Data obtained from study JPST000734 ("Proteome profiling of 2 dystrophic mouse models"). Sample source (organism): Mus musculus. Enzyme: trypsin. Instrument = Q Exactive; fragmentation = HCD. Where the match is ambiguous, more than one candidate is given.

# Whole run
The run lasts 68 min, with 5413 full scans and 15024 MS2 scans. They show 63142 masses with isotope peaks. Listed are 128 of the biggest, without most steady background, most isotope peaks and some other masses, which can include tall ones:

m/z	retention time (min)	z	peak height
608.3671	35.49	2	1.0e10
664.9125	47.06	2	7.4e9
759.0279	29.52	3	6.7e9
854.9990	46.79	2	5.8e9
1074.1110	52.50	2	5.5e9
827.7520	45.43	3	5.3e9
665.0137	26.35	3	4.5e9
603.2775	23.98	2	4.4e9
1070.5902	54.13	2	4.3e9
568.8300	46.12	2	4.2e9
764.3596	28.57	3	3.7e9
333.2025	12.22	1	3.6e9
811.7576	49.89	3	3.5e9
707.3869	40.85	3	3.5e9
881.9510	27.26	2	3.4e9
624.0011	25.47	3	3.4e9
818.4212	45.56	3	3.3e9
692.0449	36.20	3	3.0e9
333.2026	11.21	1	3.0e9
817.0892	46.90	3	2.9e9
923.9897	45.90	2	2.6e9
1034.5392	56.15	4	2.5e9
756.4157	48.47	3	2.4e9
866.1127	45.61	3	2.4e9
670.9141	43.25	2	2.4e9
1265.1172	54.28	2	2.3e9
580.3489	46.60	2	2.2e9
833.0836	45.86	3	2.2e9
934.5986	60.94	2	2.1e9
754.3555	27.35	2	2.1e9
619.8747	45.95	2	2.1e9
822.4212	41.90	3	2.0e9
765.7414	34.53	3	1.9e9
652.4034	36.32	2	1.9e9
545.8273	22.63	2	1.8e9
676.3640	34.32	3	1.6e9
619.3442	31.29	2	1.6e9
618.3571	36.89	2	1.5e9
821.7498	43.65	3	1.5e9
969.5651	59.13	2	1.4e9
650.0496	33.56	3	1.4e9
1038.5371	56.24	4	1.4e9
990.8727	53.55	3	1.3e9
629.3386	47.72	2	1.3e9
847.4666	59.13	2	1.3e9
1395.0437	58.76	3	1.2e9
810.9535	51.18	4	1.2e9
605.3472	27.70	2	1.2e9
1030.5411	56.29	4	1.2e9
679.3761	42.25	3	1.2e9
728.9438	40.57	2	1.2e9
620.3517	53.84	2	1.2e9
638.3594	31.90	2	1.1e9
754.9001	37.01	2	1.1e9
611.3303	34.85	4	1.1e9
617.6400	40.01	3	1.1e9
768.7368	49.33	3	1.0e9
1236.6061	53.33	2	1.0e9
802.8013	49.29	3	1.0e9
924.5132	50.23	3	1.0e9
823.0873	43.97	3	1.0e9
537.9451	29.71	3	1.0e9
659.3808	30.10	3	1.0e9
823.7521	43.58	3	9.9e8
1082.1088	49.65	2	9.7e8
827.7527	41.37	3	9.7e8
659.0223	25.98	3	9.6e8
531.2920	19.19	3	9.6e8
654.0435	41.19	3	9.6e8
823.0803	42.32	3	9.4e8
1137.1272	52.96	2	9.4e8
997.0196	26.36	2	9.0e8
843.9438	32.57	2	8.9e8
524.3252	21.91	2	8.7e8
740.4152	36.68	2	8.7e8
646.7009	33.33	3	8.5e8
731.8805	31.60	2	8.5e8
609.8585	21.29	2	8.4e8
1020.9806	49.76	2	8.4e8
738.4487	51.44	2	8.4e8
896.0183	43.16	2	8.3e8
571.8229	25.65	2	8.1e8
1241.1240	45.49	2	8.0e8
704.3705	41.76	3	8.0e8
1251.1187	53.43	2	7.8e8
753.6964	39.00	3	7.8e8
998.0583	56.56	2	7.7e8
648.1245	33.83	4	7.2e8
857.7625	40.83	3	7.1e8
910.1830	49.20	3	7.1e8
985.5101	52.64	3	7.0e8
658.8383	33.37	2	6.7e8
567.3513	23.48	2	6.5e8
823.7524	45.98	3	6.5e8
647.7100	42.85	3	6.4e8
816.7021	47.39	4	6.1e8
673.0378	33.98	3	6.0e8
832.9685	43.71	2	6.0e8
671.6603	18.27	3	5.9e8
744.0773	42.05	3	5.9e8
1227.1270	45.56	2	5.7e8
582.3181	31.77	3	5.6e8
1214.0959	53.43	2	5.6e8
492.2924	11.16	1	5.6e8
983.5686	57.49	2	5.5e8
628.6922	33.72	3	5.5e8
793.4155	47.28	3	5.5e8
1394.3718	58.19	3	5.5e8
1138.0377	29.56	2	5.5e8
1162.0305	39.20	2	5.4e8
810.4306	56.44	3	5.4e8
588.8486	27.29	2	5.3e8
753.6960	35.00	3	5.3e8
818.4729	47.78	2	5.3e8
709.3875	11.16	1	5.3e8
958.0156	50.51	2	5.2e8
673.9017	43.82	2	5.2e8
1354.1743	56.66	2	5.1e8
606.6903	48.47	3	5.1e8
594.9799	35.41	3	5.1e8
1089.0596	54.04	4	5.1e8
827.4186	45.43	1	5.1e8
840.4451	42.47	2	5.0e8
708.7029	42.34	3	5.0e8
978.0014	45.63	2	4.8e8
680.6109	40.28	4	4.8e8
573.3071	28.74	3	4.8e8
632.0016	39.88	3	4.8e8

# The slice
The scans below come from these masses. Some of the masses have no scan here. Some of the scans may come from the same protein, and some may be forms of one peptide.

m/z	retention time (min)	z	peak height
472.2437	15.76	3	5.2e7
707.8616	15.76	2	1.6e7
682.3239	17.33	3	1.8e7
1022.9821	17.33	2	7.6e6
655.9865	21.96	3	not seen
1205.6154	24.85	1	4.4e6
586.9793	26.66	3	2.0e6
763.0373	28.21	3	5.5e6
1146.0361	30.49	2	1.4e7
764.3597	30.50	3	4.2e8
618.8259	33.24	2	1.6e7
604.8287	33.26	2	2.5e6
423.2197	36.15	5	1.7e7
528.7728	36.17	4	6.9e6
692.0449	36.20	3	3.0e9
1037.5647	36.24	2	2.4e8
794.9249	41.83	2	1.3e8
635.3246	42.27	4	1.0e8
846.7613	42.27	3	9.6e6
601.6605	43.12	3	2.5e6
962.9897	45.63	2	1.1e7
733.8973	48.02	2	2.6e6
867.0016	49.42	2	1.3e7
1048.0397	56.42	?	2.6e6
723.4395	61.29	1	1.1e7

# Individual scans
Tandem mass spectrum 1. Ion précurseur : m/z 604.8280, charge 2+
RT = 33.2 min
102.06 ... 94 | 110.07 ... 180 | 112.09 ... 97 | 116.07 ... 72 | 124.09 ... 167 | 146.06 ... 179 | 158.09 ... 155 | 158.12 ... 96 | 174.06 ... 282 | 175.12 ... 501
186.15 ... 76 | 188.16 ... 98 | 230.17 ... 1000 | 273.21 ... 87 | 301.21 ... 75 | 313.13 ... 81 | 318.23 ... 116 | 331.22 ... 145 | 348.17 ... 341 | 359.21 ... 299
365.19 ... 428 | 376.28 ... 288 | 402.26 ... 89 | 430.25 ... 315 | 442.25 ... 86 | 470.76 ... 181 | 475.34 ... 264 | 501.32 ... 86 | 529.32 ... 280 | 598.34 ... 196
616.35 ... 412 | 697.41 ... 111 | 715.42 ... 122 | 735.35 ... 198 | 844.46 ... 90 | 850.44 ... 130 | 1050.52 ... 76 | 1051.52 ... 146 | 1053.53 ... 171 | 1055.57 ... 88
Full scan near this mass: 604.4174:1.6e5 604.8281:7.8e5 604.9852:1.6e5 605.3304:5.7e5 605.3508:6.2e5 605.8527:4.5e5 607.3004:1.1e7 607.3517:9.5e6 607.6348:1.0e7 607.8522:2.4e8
Hits:
  [+229.1629]-EAVSVEW[+3.9949]R (fairly high)
Ions assigned: y1 at 175.12, y2 at 365.19, y7 at 850.44, b1 at 359.21, b2 at 430.25, b3 at 529.32, b4 at 616.35, b5 at 715.42, b6 at 844.46, y1-17 at 158.09, y2-17 at 348.17, b4-18 at 598.34, b5-18 at 697.41, a1 at 331.22, a2 at 402.26, a3 at 501.32, E immonium at 102.06, R-17 immonium at 112.09, tag ion at 230.17

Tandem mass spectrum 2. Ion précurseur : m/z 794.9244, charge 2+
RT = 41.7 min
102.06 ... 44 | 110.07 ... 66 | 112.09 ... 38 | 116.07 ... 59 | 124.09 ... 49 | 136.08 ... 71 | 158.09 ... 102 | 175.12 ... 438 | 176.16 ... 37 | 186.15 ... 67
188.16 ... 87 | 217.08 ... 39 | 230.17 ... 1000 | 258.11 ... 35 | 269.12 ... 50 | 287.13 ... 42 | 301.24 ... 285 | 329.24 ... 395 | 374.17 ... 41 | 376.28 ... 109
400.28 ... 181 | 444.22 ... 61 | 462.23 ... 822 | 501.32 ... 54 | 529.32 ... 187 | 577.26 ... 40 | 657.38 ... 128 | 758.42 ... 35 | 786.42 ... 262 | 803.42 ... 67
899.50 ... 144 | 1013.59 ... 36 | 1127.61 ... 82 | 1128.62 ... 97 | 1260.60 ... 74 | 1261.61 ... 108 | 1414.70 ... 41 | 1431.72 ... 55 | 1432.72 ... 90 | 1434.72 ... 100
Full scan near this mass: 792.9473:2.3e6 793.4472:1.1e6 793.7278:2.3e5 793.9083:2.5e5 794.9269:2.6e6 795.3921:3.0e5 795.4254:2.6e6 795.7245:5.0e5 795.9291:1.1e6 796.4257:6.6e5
Hits:
  [+229.1629]-VAEQELLDASER (high)
Ions assigned: y1 at 175.12, y4 at 462.23, y5 at 577.26, y7 at 803.42, y11 at 1260.60, b1 at 329.24, b2 at 400.28, b3 at 529.32, b4 at 657.38, b5 at 786.42, b6 at 899.50, b8 at 1127.61, y1-17 at 158.09, y2-17 at 287.13, y3-17 at 374.17, y4-18 at 444.22, a1 at 301.24, a3 at 501.32, a5 at 758.42, internal-SE at 217.08, internal-EQ at 258.11, E immonium at 102.06, R-17 immonium at 112.09, tag ion at 230.17, b8 M+1 at 1128.62, y11 M+1 at 1261.61

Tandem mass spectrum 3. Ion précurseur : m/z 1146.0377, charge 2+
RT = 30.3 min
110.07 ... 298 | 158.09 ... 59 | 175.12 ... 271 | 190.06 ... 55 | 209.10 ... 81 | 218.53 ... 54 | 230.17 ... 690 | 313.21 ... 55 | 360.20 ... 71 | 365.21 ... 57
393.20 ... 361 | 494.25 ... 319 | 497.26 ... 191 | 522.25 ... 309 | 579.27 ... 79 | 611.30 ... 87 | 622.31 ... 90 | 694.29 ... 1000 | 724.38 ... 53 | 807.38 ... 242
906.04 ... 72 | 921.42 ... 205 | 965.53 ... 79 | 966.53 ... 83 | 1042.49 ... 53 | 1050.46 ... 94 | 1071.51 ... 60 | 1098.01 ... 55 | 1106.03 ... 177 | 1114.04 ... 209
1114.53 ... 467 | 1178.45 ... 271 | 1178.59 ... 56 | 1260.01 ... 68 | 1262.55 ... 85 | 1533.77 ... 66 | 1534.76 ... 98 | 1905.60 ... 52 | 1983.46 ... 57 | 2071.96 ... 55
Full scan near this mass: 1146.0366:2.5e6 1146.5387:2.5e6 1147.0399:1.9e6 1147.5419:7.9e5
Hits:
  [+229.1629]-M[+31.9898]EGDLNEM[+15.9949]EIQLNHANR (fairly high)
Ions assigned: y1 at 175.12, y3 at 360.20, y4 at 497.26, y5 at 611.30, y6 at 724.38, y8 at 965.53, b1 at 393.20, b2 at 522.25, b3 at 579.27, b4 at 694.29, b5 at 807.38, b6 at 921.42, b7 at 1050.46, y1-17 at 158.09, y13-64 at 1533.77, b9-64 at 1262.55, a1 at 365.21, a2 at 494.25, precursor-64^2+ at 1114.04, internal-HA at 209.10, H immonium at 110.07, tag ion at 230.17, y8 M+1 at 966.53, precursor-64^2+ M+1 at 1114.53, y13-64 M+1 at 1534.76

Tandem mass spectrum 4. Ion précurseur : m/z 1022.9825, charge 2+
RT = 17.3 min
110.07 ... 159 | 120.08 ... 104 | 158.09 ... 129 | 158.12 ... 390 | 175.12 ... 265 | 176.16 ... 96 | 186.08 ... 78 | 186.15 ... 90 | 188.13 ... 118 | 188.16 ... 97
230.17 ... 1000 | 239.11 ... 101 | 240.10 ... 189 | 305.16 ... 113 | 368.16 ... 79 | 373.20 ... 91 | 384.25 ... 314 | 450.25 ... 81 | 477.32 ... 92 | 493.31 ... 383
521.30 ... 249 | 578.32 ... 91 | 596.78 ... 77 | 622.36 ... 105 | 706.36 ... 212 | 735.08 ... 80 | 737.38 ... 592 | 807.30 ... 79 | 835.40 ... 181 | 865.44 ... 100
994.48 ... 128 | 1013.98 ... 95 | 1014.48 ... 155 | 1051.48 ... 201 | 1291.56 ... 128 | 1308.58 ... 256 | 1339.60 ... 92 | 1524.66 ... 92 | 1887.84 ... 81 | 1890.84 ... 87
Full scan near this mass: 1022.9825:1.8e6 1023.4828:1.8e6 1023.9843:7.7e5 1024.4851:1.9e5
Hits:
  [+229.1629]-PGHTDQESEEQQQFR (high)
Ions assigned: y1 at 175.12, y3 at 450.25, y5 at 706.36, y6 at 835.40, y8 at 1051.48, y10 at 1308.58, y12 at 1524.66, b2 at 384.25, b3 at 521.30, b4 at 622.36, b5 at 737.38, b6 at 865.44, b7 at 994.48, b10 at 1339.60, y1-17 at 158.09, y2-17 at 305.16, y10-17 at 1291.56, b9-18^2+ at 596.78, a3 at 493.31, precursor-18^2+ at 1013.98, precursor-17^2+ at 1014.48, internal-HT at 239.11, H immonium at 110.07, F immonium at 120.08, tag ion at 230.17

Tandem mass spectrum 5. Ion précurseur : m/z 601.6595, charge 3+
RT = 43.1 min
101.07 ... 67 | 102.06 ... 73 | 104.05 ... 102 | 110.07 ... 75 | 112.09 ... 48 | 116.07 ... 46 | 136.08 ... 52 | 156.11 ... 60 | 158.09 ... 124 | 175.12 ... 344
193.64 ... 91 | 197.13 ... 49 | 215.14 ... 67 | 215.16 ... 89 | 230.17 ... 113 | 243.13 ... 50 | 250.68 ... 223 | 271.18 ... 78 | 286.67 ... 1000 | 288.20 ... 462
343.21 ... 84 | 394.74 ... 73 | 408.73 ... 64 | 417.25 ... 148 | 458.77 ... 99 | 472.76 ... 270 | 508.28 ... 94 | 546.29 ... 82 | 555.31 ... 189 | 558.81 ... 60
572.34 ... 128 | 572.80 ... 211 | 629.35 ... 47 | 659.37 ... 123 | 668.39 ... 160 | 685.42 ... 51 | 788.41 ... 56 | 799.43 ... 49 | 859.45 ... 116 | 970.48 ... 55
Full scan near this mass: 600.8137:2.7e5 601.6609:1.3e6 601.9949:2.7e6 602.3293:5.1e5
Hits:
  [+229.1629]-RAN[+0.9840]LMQAEIEELR (fairly high)
Ions assigned: y1 at 175.12, y2 at 288.20, y3 at 417.25, y4 at 546.29, y5 at 659.37, y6 at 788.41, y7 at 859.45, b1^2+ at 193.64, b3 at 572.34, b3^2+ at 286.67, b4 at 685.42, b4^2+ at 343.21, b5^2+ at 408.73, b6^2+ at 472.76, b7^2+ at 508.28, b8^2+ at 572.80, b9^2+ at 629.35, y1-17 at 158.09, y2-17 at 271.18, y8-17 at 970.48, b3-17 at 555.31, b4-17 at 668.39, b5-17 at 799.43, internal-EI-28 at 215.14, internal-EI at 243.13, Q immonium at 101.07, E immonium at 102.06, M immonium at 104.05, R-17 immonium at 112.09, tag ion at 230.17

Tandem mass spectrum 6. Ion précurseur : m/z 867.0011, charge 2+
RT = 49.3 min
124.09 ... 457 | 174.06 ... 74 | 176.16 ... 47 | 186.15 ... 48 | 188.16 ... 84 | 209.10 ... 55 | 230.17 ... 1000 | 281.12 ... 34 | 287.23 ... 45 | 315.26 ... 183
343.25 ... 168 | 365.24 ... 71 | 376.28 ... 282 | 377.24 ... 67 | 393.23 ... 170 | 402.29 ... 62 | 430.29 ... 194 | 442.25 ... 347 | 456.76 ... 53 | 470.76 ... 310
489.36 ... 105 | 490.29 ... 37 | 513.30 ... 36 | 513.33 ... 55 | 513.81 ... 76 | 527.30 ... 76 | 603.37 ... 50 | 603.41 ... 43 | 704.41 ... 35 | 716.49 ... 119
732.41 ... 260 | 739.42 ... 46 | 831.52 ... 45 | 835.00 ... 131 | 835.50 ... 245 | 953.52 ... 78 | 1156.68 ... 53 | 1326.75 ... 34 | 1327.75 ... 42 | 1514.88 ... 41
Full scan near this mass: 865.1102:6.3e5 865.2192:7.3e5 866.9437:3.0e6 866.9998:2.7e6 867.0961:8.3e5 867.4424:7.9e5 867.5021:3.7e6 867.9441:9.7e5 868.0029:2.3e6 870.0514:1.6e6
Hits:
  [+229.1629]-ISM[+15.9949]PEVDLNLK[+229.1629] (medium)
Ions assigned: y1 at 376.28, y2 at 489.36, y3 at 603.41, y4 at 716.49, y5 at 831.52, y8 at 1156.68, b1 at 343.25, b2 at 430.29, y10-64 at 1326.75, b3-64 at 513.33, b5-64 at 739.42, b7-64 at 953.52, a1 at 315.26, a2 at 402.29, precursor-64^2+ at 835.00, tag ion at 230.17, precursor-64^2+ M+1 at 835.50, y10-64 M+1 at 1327.75

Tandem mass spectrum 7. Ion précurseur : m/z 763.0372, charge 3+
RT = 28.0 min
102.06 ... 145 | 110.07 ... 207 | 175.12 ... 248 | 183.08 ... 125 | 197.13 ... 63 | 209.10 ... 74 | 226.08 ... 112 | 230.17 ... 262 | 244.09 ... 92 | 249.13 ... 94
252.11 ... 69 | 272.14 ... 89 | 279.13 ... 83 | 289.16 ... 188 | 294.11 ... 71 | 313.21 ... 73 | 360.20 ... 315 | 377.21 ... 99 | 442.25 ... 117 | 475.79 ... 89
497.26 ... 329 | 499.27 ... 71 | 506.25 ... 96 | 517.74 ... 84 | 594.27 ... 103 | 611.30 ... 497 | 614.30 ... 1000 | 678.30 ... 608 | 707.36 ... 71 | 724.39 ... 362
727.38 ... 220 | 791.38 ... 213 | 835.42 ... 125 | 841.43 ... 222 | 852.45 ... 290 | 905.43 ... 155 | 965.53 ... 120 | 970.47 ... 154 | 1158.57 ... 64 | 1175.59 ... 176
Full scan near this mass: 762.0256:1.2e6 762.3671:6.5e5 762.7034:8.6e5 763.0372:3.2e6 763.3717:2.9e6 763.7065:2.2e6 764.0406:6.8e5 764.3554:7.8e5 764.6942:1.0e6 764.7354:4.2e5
Relative to scan 3, this peptide measures about 3.97 Da lighter. The peaks in common include that scan's y1, y3, y4, y5, y6 and y8.
Hits:
  [+229.1629]-M[+15.9949]EGDLNE[+14.0157]ME[+14.0157]IQLNHANR (low)
Ions assigned: y1 at 175.12, y2 at 289.16, y3 at 360.20, y4 at 497.26, y4^2+ at 249.13, y5 at 611.30, y6 at 724.39, y7 at 852.45, y8 at 965.53, b1 at 377.21, b2 at 506.25, b4 at 678.30, b5 at 791.38, b6 at 905.43, y2-17 at 272.14, y5-17 at 594.27, y6-17 at 707.36, y7-17 at 835.42, b2-64 at 442.25, b3-64 at 499.27, b4-64 at 614.30, b5-64 at 727.38, b6-64 at 841.43, internal-HA at 209.10, internal-NH at 252.11, E immonium at 102.06, H immonium at 110.07, tag ion at 230.17

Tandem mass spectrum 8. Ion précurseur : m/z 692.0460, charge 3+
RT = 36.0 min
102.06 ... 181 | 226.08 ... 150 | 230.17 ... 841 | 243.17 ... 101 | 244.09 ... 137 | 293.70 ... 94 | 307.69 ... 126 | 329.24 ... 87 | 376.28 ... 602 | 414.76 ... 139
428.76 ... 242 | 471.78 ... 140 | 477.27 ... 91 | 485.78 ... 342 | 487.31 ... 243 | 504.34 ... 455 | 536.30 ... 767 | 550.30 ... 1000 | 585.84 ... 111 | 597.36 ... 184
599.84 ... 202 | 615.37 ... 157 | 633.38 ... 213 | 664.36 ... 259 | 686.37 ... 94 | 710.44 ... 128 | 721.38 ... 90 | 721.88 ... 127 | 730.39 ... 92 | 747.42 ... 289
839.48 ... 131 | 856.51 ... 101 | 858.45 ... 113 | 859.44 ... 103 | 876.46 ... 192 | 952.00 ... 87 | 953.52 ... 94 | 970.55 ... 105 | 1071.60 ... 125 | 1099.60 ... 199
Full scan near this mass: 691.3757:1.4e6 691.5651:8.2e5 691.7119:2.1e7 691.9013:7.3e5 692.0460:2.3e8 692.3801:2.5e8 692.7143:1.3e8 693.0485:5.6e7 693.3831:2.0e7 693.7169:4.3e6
Hits:
  [+229.1629]-VRELENEVENEQK[+229.1629] (high)
Ions assigned: y1 at 376.28, y2 at 504.34, y3 at 633.38, y4 at 747.42, y5 at 876.46, b1 at 329.24, b2^2+ at 243.17, b3^2+ at 307.69, b5 at 856.51, b5^2+ at 428.76, b6 at 970.55, b6^2+ at 485.78, b7 at 1099.60, b7^2+ at 550.30, b8^2+ at 599.84, b9^2+ at 664.36, b10^2+ at 721.38, y2-17 at 487.31, y3-18 at 615.37, y4-17 at 730.39, y5-18 at 858.45, y5-17 at 859.44, y10-18^2+ at 721.88, b3-17 at 597.36, b4-17 at 710.44, b5-17 at 839.48, b6-17 at 953.52, b6-17^2+ at 477.27, a7 at 1071.60, precursor-17^3+ at 686.37, internal-EN-18 at 226.08, internal-EN at 244.09, E immonium at 102.06, tag ion at 230.17

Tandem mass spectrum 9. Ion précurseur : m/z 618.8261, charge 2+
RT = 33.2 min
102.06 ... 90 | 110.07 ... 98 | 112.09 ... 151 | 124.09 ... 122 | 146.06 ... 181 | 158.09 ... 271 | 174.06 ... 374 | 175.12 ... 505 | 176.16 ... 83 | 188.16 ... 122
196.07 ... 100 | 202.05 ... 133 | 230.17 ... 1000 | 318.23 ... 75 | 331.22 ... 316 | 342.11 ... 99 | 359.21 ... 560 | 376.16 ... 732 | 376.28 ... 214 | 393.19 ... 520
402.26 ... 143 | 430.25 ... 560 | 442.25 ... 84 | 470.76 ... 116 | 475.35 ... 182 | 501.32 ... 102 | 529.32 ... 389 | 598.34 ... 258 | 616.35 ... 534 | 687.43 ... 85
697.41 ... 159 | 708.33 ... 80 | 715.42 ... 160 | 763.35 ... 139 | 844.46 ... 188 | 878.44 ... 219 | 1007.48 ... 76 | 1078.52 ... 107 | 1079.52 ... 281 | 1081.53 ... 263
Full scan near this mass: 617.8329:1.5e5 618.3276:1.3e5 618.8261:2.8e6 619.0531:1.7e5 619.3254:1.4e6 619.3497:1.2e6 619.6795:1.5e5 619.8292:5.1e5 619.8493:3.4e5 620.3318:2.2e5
Relative to scan 1, the neutral mass is about 28.00 Da heavier. Shared peaks include scan 1's b1, b2, b3, b4, b5, b6 and y1. Shifted by that mass: scan 1's y2 to 393.19, y7 to 878.44.
Hits:
  [+229.1629]-EAVSVEW[+31.9898]R (fairly high)
Ions assigned: y1 at 175.12, y2 at 393.19, y5 at 708.33, y7 at 878.44, b1 at 359.21, b2 at 430.25, b3 at 529.32, b4 at 616.35, b5 at 715.42, b6 at 844.46, y1-17 at 158.09, y2-17 at 376.16, b4-18 at 598.34, b5-18 at 697.41, a1 at 331.22, a2 at 402.26, a3 at 501.32, a5 at 687.43, E immonium at 102.06, R-17 immonium at 112.09, tag ion at 230.17

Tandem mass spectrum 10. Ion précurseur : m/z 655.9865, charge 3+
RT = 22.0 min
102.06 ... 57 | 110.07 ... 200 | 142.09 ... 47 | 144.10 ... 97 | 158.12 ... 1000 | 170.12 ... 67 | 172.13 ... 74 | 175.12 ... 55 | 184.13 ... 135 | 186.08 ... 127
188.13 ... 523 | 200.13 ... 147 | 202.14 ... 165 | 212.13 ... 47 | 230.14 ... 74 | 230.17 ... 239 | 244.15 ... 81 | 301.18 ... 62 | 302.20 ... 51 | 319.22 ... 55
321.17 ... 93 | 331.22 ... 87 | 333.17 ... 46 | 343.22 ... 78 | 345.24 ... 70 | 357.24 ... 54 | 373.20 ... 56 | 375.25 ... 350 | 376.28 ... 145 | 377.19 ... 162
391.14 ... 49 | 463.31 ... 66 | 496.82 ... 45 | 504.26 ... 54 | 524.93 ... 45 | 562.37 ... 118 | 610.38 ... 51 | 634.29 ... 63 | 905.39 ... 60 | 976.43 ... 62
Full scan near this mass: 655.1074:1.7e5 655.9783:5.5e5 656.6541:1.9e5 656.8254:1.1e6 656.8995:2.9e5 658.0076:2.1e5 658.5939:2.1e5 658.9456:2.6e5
Hits:
  [+229.1629]-EEQC[+57.0215]EAHNEFSK[+229.1629] (fairly high)
Ions assigned: y1 at 376.28, y2 at 463.31, y3 at 610.38, b5 at 905.39, b6 at 976.43, a1 at 331.22, E immonium at 102.06, H immonium at 110.07, tag ion at 230.17

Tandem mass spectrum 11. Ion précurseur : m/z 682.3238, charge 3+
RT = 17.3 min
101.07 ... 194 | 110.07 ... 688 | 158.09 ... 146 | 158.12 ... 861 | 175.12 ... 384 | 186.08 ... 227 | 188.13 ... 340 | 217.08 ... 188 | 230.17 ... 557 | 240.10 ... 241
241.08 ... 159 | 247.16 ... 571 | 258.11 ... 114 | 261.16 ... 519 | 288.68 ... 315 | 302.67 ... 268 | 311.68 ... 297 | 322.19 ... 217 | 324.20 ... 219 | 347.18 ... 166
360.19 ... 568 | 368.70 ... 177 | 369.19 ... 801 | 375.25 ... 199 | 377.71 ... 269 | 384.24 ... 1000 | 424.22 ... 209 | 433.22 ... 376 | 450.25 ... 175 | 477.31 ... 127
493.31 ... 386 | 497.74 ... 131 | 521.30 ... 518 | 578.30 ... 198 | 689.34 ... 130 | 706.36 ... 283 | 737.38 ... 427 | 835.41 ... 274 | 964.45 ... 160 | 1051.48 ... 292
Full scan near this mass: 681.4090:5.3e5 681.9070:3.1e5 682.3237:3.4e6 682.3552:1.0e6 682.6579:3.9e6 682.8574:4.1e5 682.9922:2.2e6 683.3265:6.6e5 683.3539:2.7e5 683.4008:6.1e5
The same neutral mass as scan 4, in a different charge state and at about the same time. Shared peaks include scan 4's b2, b3, b5, y1, y3, y5, y6 and y8.
Hits:
  [+229.1629]-PGHTDQESEEQQQFR (high)
Ions assigned: y1 at 175.12, y2 at 322.19, y3 at 450.25, y4 at 578.30, y5 at 706.36, y6 at 835.41, y7 at 964.45, y8 at 1051.48, b2 at 384.24, b3 at 521.30, b3^2+ at 261.16, b4^2+ at 311.68, b5 at 737.38, b5^2+ at 369.19, b6^2+ at 433.22, b7^2+ at 497.74, y1-17 at 158.09, y5-17 at 689.34, b4-18^2+ at 302.67, b5-18^2+ at 360.19, b6-18^2+ at 424.22, a3 at 493.31, internal-TD at 217.08, internal-QE-18 at 240.10, internal-QE at 258.11, Q immonium at 101.07, H immonium at 110.07, tag ion at 230.17

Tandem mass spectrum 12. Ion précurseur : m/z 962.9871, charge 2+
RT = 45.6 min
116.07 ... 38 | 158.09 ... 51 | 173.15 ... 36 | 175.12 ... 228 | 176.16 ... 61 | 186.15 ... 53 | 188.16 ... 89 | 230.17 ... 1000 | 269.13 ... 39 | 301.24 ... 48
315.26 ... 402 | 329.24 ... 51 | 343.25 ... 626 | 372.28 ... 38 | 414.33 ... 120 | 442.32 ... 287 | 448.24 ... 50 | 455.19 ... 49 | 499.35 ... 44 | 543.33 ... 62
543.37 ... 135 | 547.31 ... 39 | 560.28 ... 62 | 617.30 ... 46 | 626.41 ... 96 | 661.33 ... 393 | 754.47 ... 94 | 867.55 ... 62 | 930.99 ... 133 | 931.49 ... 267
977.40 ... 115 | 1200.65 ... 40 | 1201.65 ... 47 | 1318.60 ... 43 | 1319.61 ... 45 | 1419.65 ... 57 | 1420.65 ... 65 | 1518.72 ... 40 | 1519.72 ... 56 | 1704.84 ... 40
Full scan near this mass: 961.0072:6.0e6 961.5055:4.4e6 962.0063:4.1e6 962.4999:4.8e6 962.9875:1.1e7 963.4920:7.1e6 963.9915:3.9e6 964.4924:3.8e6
Hits:
  [+229.1629]-LVTM[+15.9949]QIW[+31.9898]DTAGQER (low)
Ions assigned: y1 at 175.12, y5 at 560.28, y6 at 661.33, b1 at 343.25, b2 at 442.32, b3 at 543.37, y1-17 at 158.09, y8-17 at 977.40, y11-64 at 1318.60, y12-64 at 1419.65, y13-64 at 1518.72, b4-64 at 626.41, b5-64 at 754.47, b6-64 at 867.55, b8-64 at 1200.65, a1 at 315.26, a2 at 414.33, precursor-64^2+ at 930.99, tag ion at 230.17, precursor-64^2+ M+1 at 931.49, b8-64 M+1 at 1201.65, y11-64 M+1 at 1319.61, y12-64 M+1 at 1420.65, y13-64 M+1 at 1519.72

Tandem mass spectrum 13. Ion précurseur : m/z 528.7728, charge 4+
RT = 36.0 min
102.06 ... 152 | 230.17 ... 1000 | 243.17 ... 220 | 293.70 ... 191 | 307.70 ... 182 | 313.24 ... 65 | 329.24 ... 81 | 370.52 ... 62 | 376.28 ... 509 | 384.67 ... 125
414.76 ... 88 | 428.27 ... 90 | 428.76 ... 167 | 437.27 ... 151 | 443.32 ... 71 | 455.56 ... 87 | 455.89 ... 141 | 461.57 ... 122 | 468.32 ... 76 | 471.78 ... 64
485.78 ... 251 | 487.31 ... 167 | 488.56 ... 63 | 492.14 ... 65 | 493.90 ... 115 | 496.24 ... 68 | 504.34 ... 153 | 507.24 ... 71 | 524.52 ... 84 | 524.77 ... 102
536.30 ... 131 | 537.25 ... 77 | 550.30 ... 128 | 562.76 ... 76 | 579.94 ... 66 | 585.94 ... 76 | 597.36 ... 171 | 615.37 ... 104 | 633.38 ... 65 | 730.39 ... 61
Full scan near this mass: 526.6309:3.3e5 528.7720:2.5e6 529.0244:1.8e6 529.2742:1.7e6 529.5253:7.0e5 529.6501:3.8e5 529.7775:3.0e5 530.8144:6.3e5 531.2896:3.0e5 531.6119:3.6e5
Compared with scan 8, the neutral mass is about 37.95 Da heavier. The peaks in common include that scan's b1, b2^2+, b3^2+, b5^2+, b6^2+, b7^2+, y1 and y2.
Hits:
  [+229.1629]-VRELENEVENEQK[+229.1629] with a calcium ion in place of two protons (+37.947 Da) (unlocalised) (fairly high)
Ions assigned: y1 at 376.28, y2 at 504.34, y6^2+ at 507.24, b1 at 329.24, b2^2+ at 243.17, b3^2+ at 307.70, b5^2+ at 428.76, b6^2+ at 485.78, b7^2+ at 550.30, y2-17 at 487.31, y4-17^2+ at 384.67, y7-18^2+ at 562.76, b2-17 at 468.32, b3-17 at 597.36, precursor-17^4+ at 524.52, E immonium at 102.06, tag ion at 230.17, precursor-17^4+ M+1 at 524.77

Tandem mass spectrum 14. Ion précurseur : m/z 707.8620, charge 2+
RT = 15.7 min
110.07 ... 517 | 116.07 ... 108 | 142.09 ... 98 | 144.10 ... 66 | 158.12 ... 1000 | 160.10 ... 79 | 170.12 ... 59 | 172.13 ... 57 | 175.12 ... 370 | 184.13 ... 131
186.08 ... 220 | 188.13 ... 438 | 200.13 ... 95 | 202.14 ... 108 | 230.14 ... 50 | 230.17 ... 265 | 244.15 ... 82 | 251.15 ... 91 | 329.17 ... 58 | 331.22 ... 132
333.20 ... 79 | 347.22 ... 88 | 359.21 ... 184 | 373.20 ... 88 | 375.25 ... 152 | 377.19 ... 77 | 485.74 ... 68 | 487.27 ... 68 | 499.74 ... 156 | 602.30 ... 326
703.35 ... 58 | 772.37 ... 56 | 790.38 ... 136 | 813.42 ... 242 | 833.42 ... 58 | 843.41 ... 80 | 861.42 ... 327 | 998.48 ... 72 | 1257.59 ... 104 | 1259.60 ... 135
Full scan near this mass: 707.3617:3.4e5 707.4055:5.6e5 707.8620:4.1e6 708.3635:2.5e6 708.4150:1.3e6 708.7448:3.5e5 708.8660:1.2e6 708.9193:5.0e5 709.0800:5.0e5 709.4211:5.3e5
Hits:
  [+229.1629]-EQDTSAHLER (high)
Ions assigned: y1 at 175.12, y7 at 813.42, b1 at 359.21, b2 at 487.27, b3 at 602.30, b4 at 703.35, b5 at 790.38, b6 at 861.42, b7 at 998.48, b7^2+ at 499.74, b5-18 at 772.37, b6-18 at 843.41, a1 at 331.22, a6 at 833.42, internal-HL at 251.15, H immonium at 110.07, tag ion at 230.17

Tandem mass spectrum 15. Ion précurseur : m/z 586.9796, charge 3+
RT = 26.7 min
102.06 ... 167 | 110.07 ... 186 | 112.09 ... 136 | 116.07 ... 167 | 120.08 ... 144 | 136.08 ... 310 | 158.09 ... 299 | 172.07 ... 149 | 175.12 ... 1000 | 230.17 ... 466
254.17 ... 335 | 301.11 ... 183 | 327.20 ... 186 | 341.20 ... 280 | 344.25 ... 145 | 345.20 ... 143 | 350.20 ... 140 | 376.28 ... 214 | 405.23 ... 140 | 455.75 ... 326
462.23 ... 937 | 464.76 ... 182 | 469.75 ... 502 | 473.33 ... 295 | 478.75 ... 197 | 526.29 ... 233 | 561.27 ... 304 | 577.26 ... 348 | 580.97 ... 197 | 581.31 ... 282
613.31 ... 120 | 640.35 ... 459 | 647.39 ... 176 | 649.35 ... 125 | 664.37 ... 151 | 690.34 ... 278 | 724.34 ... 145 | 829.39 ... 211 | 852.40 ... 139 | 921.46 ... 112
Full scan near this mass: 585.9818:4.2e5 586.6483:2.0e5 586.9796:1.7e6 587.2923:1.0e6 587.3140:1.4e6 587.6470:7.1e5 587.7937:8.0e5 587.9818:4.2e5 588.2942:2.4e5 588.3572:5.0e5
Against scan 2, the neutral mass is about 170.08 Da heavier. Recurring here: scan 2's y1, y4 and y5.
Hits:
  SRRVAEQELLDASER (medium)
Ions assigned: y1 at 175.12, y4 at 462.23, y5 at 577.26, y6 at 690.34, b6^2+ at 350.20, b8^2+ at 478.75, b11^2+ at 649.35, y1-17 at 158.09, b7-18^2+ at 405.23, b8-18^2+ at 469.75, b9-18^2+ at 526.29, b11-18^2+ at 640.35, precursor-18^3+ at 580.97, E immonium at 102.06, R-17 immonium at 112.09, precursor-18^3+ M+1 at 581.31

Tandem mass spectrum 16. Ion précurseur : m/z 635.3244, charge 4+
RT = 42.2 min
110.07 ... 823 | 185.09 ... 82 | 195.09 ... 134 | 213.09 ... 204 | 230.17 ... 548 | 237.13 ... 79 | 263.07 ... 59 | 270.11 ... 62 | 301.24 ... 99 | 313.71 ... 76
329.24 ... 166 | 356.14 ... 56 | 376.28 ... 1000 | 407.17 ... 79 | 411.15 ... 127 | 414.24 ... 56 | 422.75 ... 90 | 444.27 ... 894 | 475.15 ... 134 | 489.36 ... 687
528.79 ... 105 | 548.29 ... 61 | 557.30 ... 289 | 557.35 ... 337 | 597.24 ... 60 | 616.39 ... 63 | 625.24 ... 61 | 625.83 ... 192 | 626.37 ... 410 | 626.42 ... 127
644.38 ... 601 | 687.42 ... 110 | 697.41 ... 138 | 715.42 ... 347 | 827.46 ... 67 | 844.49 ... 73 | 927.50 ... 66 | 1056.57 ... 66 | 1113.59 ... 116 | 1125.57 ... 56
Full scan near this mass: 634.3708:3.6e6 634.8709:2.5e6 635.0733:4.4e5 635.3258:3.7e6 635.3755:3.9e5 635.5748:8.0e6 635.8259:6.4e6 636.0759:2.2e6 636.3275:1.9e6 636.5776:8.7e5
Hits:
  [+229.1629]-VDISAPDM[+15.9949]DVHGPDW[+31.9898]HLK[+229.1629] (fairly high)
Ions assigned: y1 at 376.28, y2 at 489.36, y3 at 626.42, y3^2+ at 313.71, y4 at 844.49, y4^2+ at 422.75, y6 at 1056.57, y6^2+ at 528.79, y7 at 1113.59, y7^2+ at 557.30, y8^2+ at 625.83, b1 at 329.24, b2 at 444.27, b3 at 557.35, b4 at 644.38, b5 at 715.42, b7 at 927.50, y4-17 at 827.46, y4-17^2+ at 414.24, y7-18^2+ at 548.29, b4-18 at 626.37, b5-18 at 697.41, b9-64 at 1125.57, a1 at 301.24, a4 at 616.39, a5 at 687.42, internal-PD-28 at 185.09, internal-HG at 195.09, internal-PD at 213.09, internal-VH at 237.13, internal-DM[+15.9949] at 263.07, internal-GPD at 270.11, internal-W[+31.9898]H at 356.14, internal-HGPD at 407.17, internal-PDM[+15.9949]D at 475.15, H immonium at 110.07, tag ion at 230.17

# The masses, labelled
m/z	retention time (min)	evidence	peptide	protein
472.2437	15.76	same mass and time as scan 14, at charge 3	[+229.1629]-EQDTSAHLER	Myh4 (or a close relative)
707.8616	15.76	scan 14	[+229.1629]-EQDTSAHLER	Myh4 (or a close relative)
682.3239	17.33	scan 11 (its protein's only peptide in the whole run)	[+229.1629]-PGHTDQESEEQQQFR	Capn3 (rests on one peptide)
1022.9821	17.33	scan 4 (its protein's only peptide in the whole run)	[+229.1629]-PGHTDQESEEQQQFR	Capn3 (rests on one peptide)
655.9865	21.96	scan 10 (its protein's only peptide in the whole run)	[+229.1629]-EEQC[+57.0215]EAHNEFSK[+229.1629]	Adamts1 (rests on one peptide)
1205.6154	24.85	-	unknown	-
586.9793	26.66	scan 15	SRRVAEQELLDASER (uncertain)	Myh4, if the peptide is right
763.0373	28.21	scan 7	[+229.1629]-M[+15.9949]EGDLNE[+14.0157]ME[+14.0157]IQLNHANR (uncertain)	Myh4 (or a close relative), if the peptide is right
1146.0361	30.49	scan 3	[+229.1629]-M[+31.9898]EGDLNEM[+15.9949]EIQLNHANR	Myh4 (or a close relative)
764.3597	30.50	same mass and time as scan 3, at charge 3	[+229.1629]-M[+31.9898]EGDLNEM[+15.9949]EIQLNHANR	Myh4 (or a close relative)
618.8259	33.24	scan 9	[+229.1629]-EAVSVEW[+31.9898]R	Obscn
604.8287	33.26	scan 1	[+229.1629]-EAVSVEW[+3.9949]R	Obscn
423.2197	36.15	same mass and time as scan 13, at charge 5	[+229.1629]-VRELENEVENEQK[+229.1629] with a calcium ion in place of two protons (+37.947 Da) (unlocalised)	Myh4
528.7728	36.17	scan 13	[+229.1629]-VRELENEVENEQK[+229.1629] with a calcium ion in place of two protons (+37.947 Da); the site is not settled	Myh4
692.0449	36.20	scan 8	[+229.1629]-VRELENEVENEQK[+229.1629]	Myh4
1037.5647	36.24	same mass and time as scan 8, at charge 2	[+229.1629]-VRELENEVENEQK[+229.1629]	Myh4
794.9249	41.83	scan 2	[+229.1629]-VAEQELLDASER	Myh4
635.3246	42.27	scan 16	[+229.1629]-VDISAPDM[+15.9949]DVHGPDW[+31.9898]HLK[+229.1629]	Ahnak
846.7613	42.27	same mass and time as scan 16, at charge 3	[+229.1629]-VDISAPDM[+15.9949]DVHGPDW[+31.9898]HLK[+229.1629]	Ahnak
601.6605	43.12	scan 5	[+229.1629]-RAN[+0.9840]LMQAEIEELR	Myh4
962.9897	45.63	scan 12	[+229.1629]-LVTM[+15.9949]QIW[+31.9898]DTAGQER (only a guess)	Rab7a, if the peptide is right
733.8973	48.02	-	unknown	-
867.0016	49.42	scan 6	[+229.1629]-ISM[+15.9949]PEVDLNLK[+229.1629] (uncertain)	Ahnak, if the peptide is right
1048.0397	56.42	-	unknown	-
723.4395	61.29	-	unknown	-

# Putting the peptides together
- Scans 2, 3, 5, 8, 13 and 14: 5 peptides of Myosin-4 (Myh4, Q5SX39). These scans cover residues 1622-1638, 1681-1693, 1705-1716, 1776-1785 and 1823-1835 of its 1939 residues. 2 of the peptides could also come from a close relative. Scans 7 and 15 may belong here too.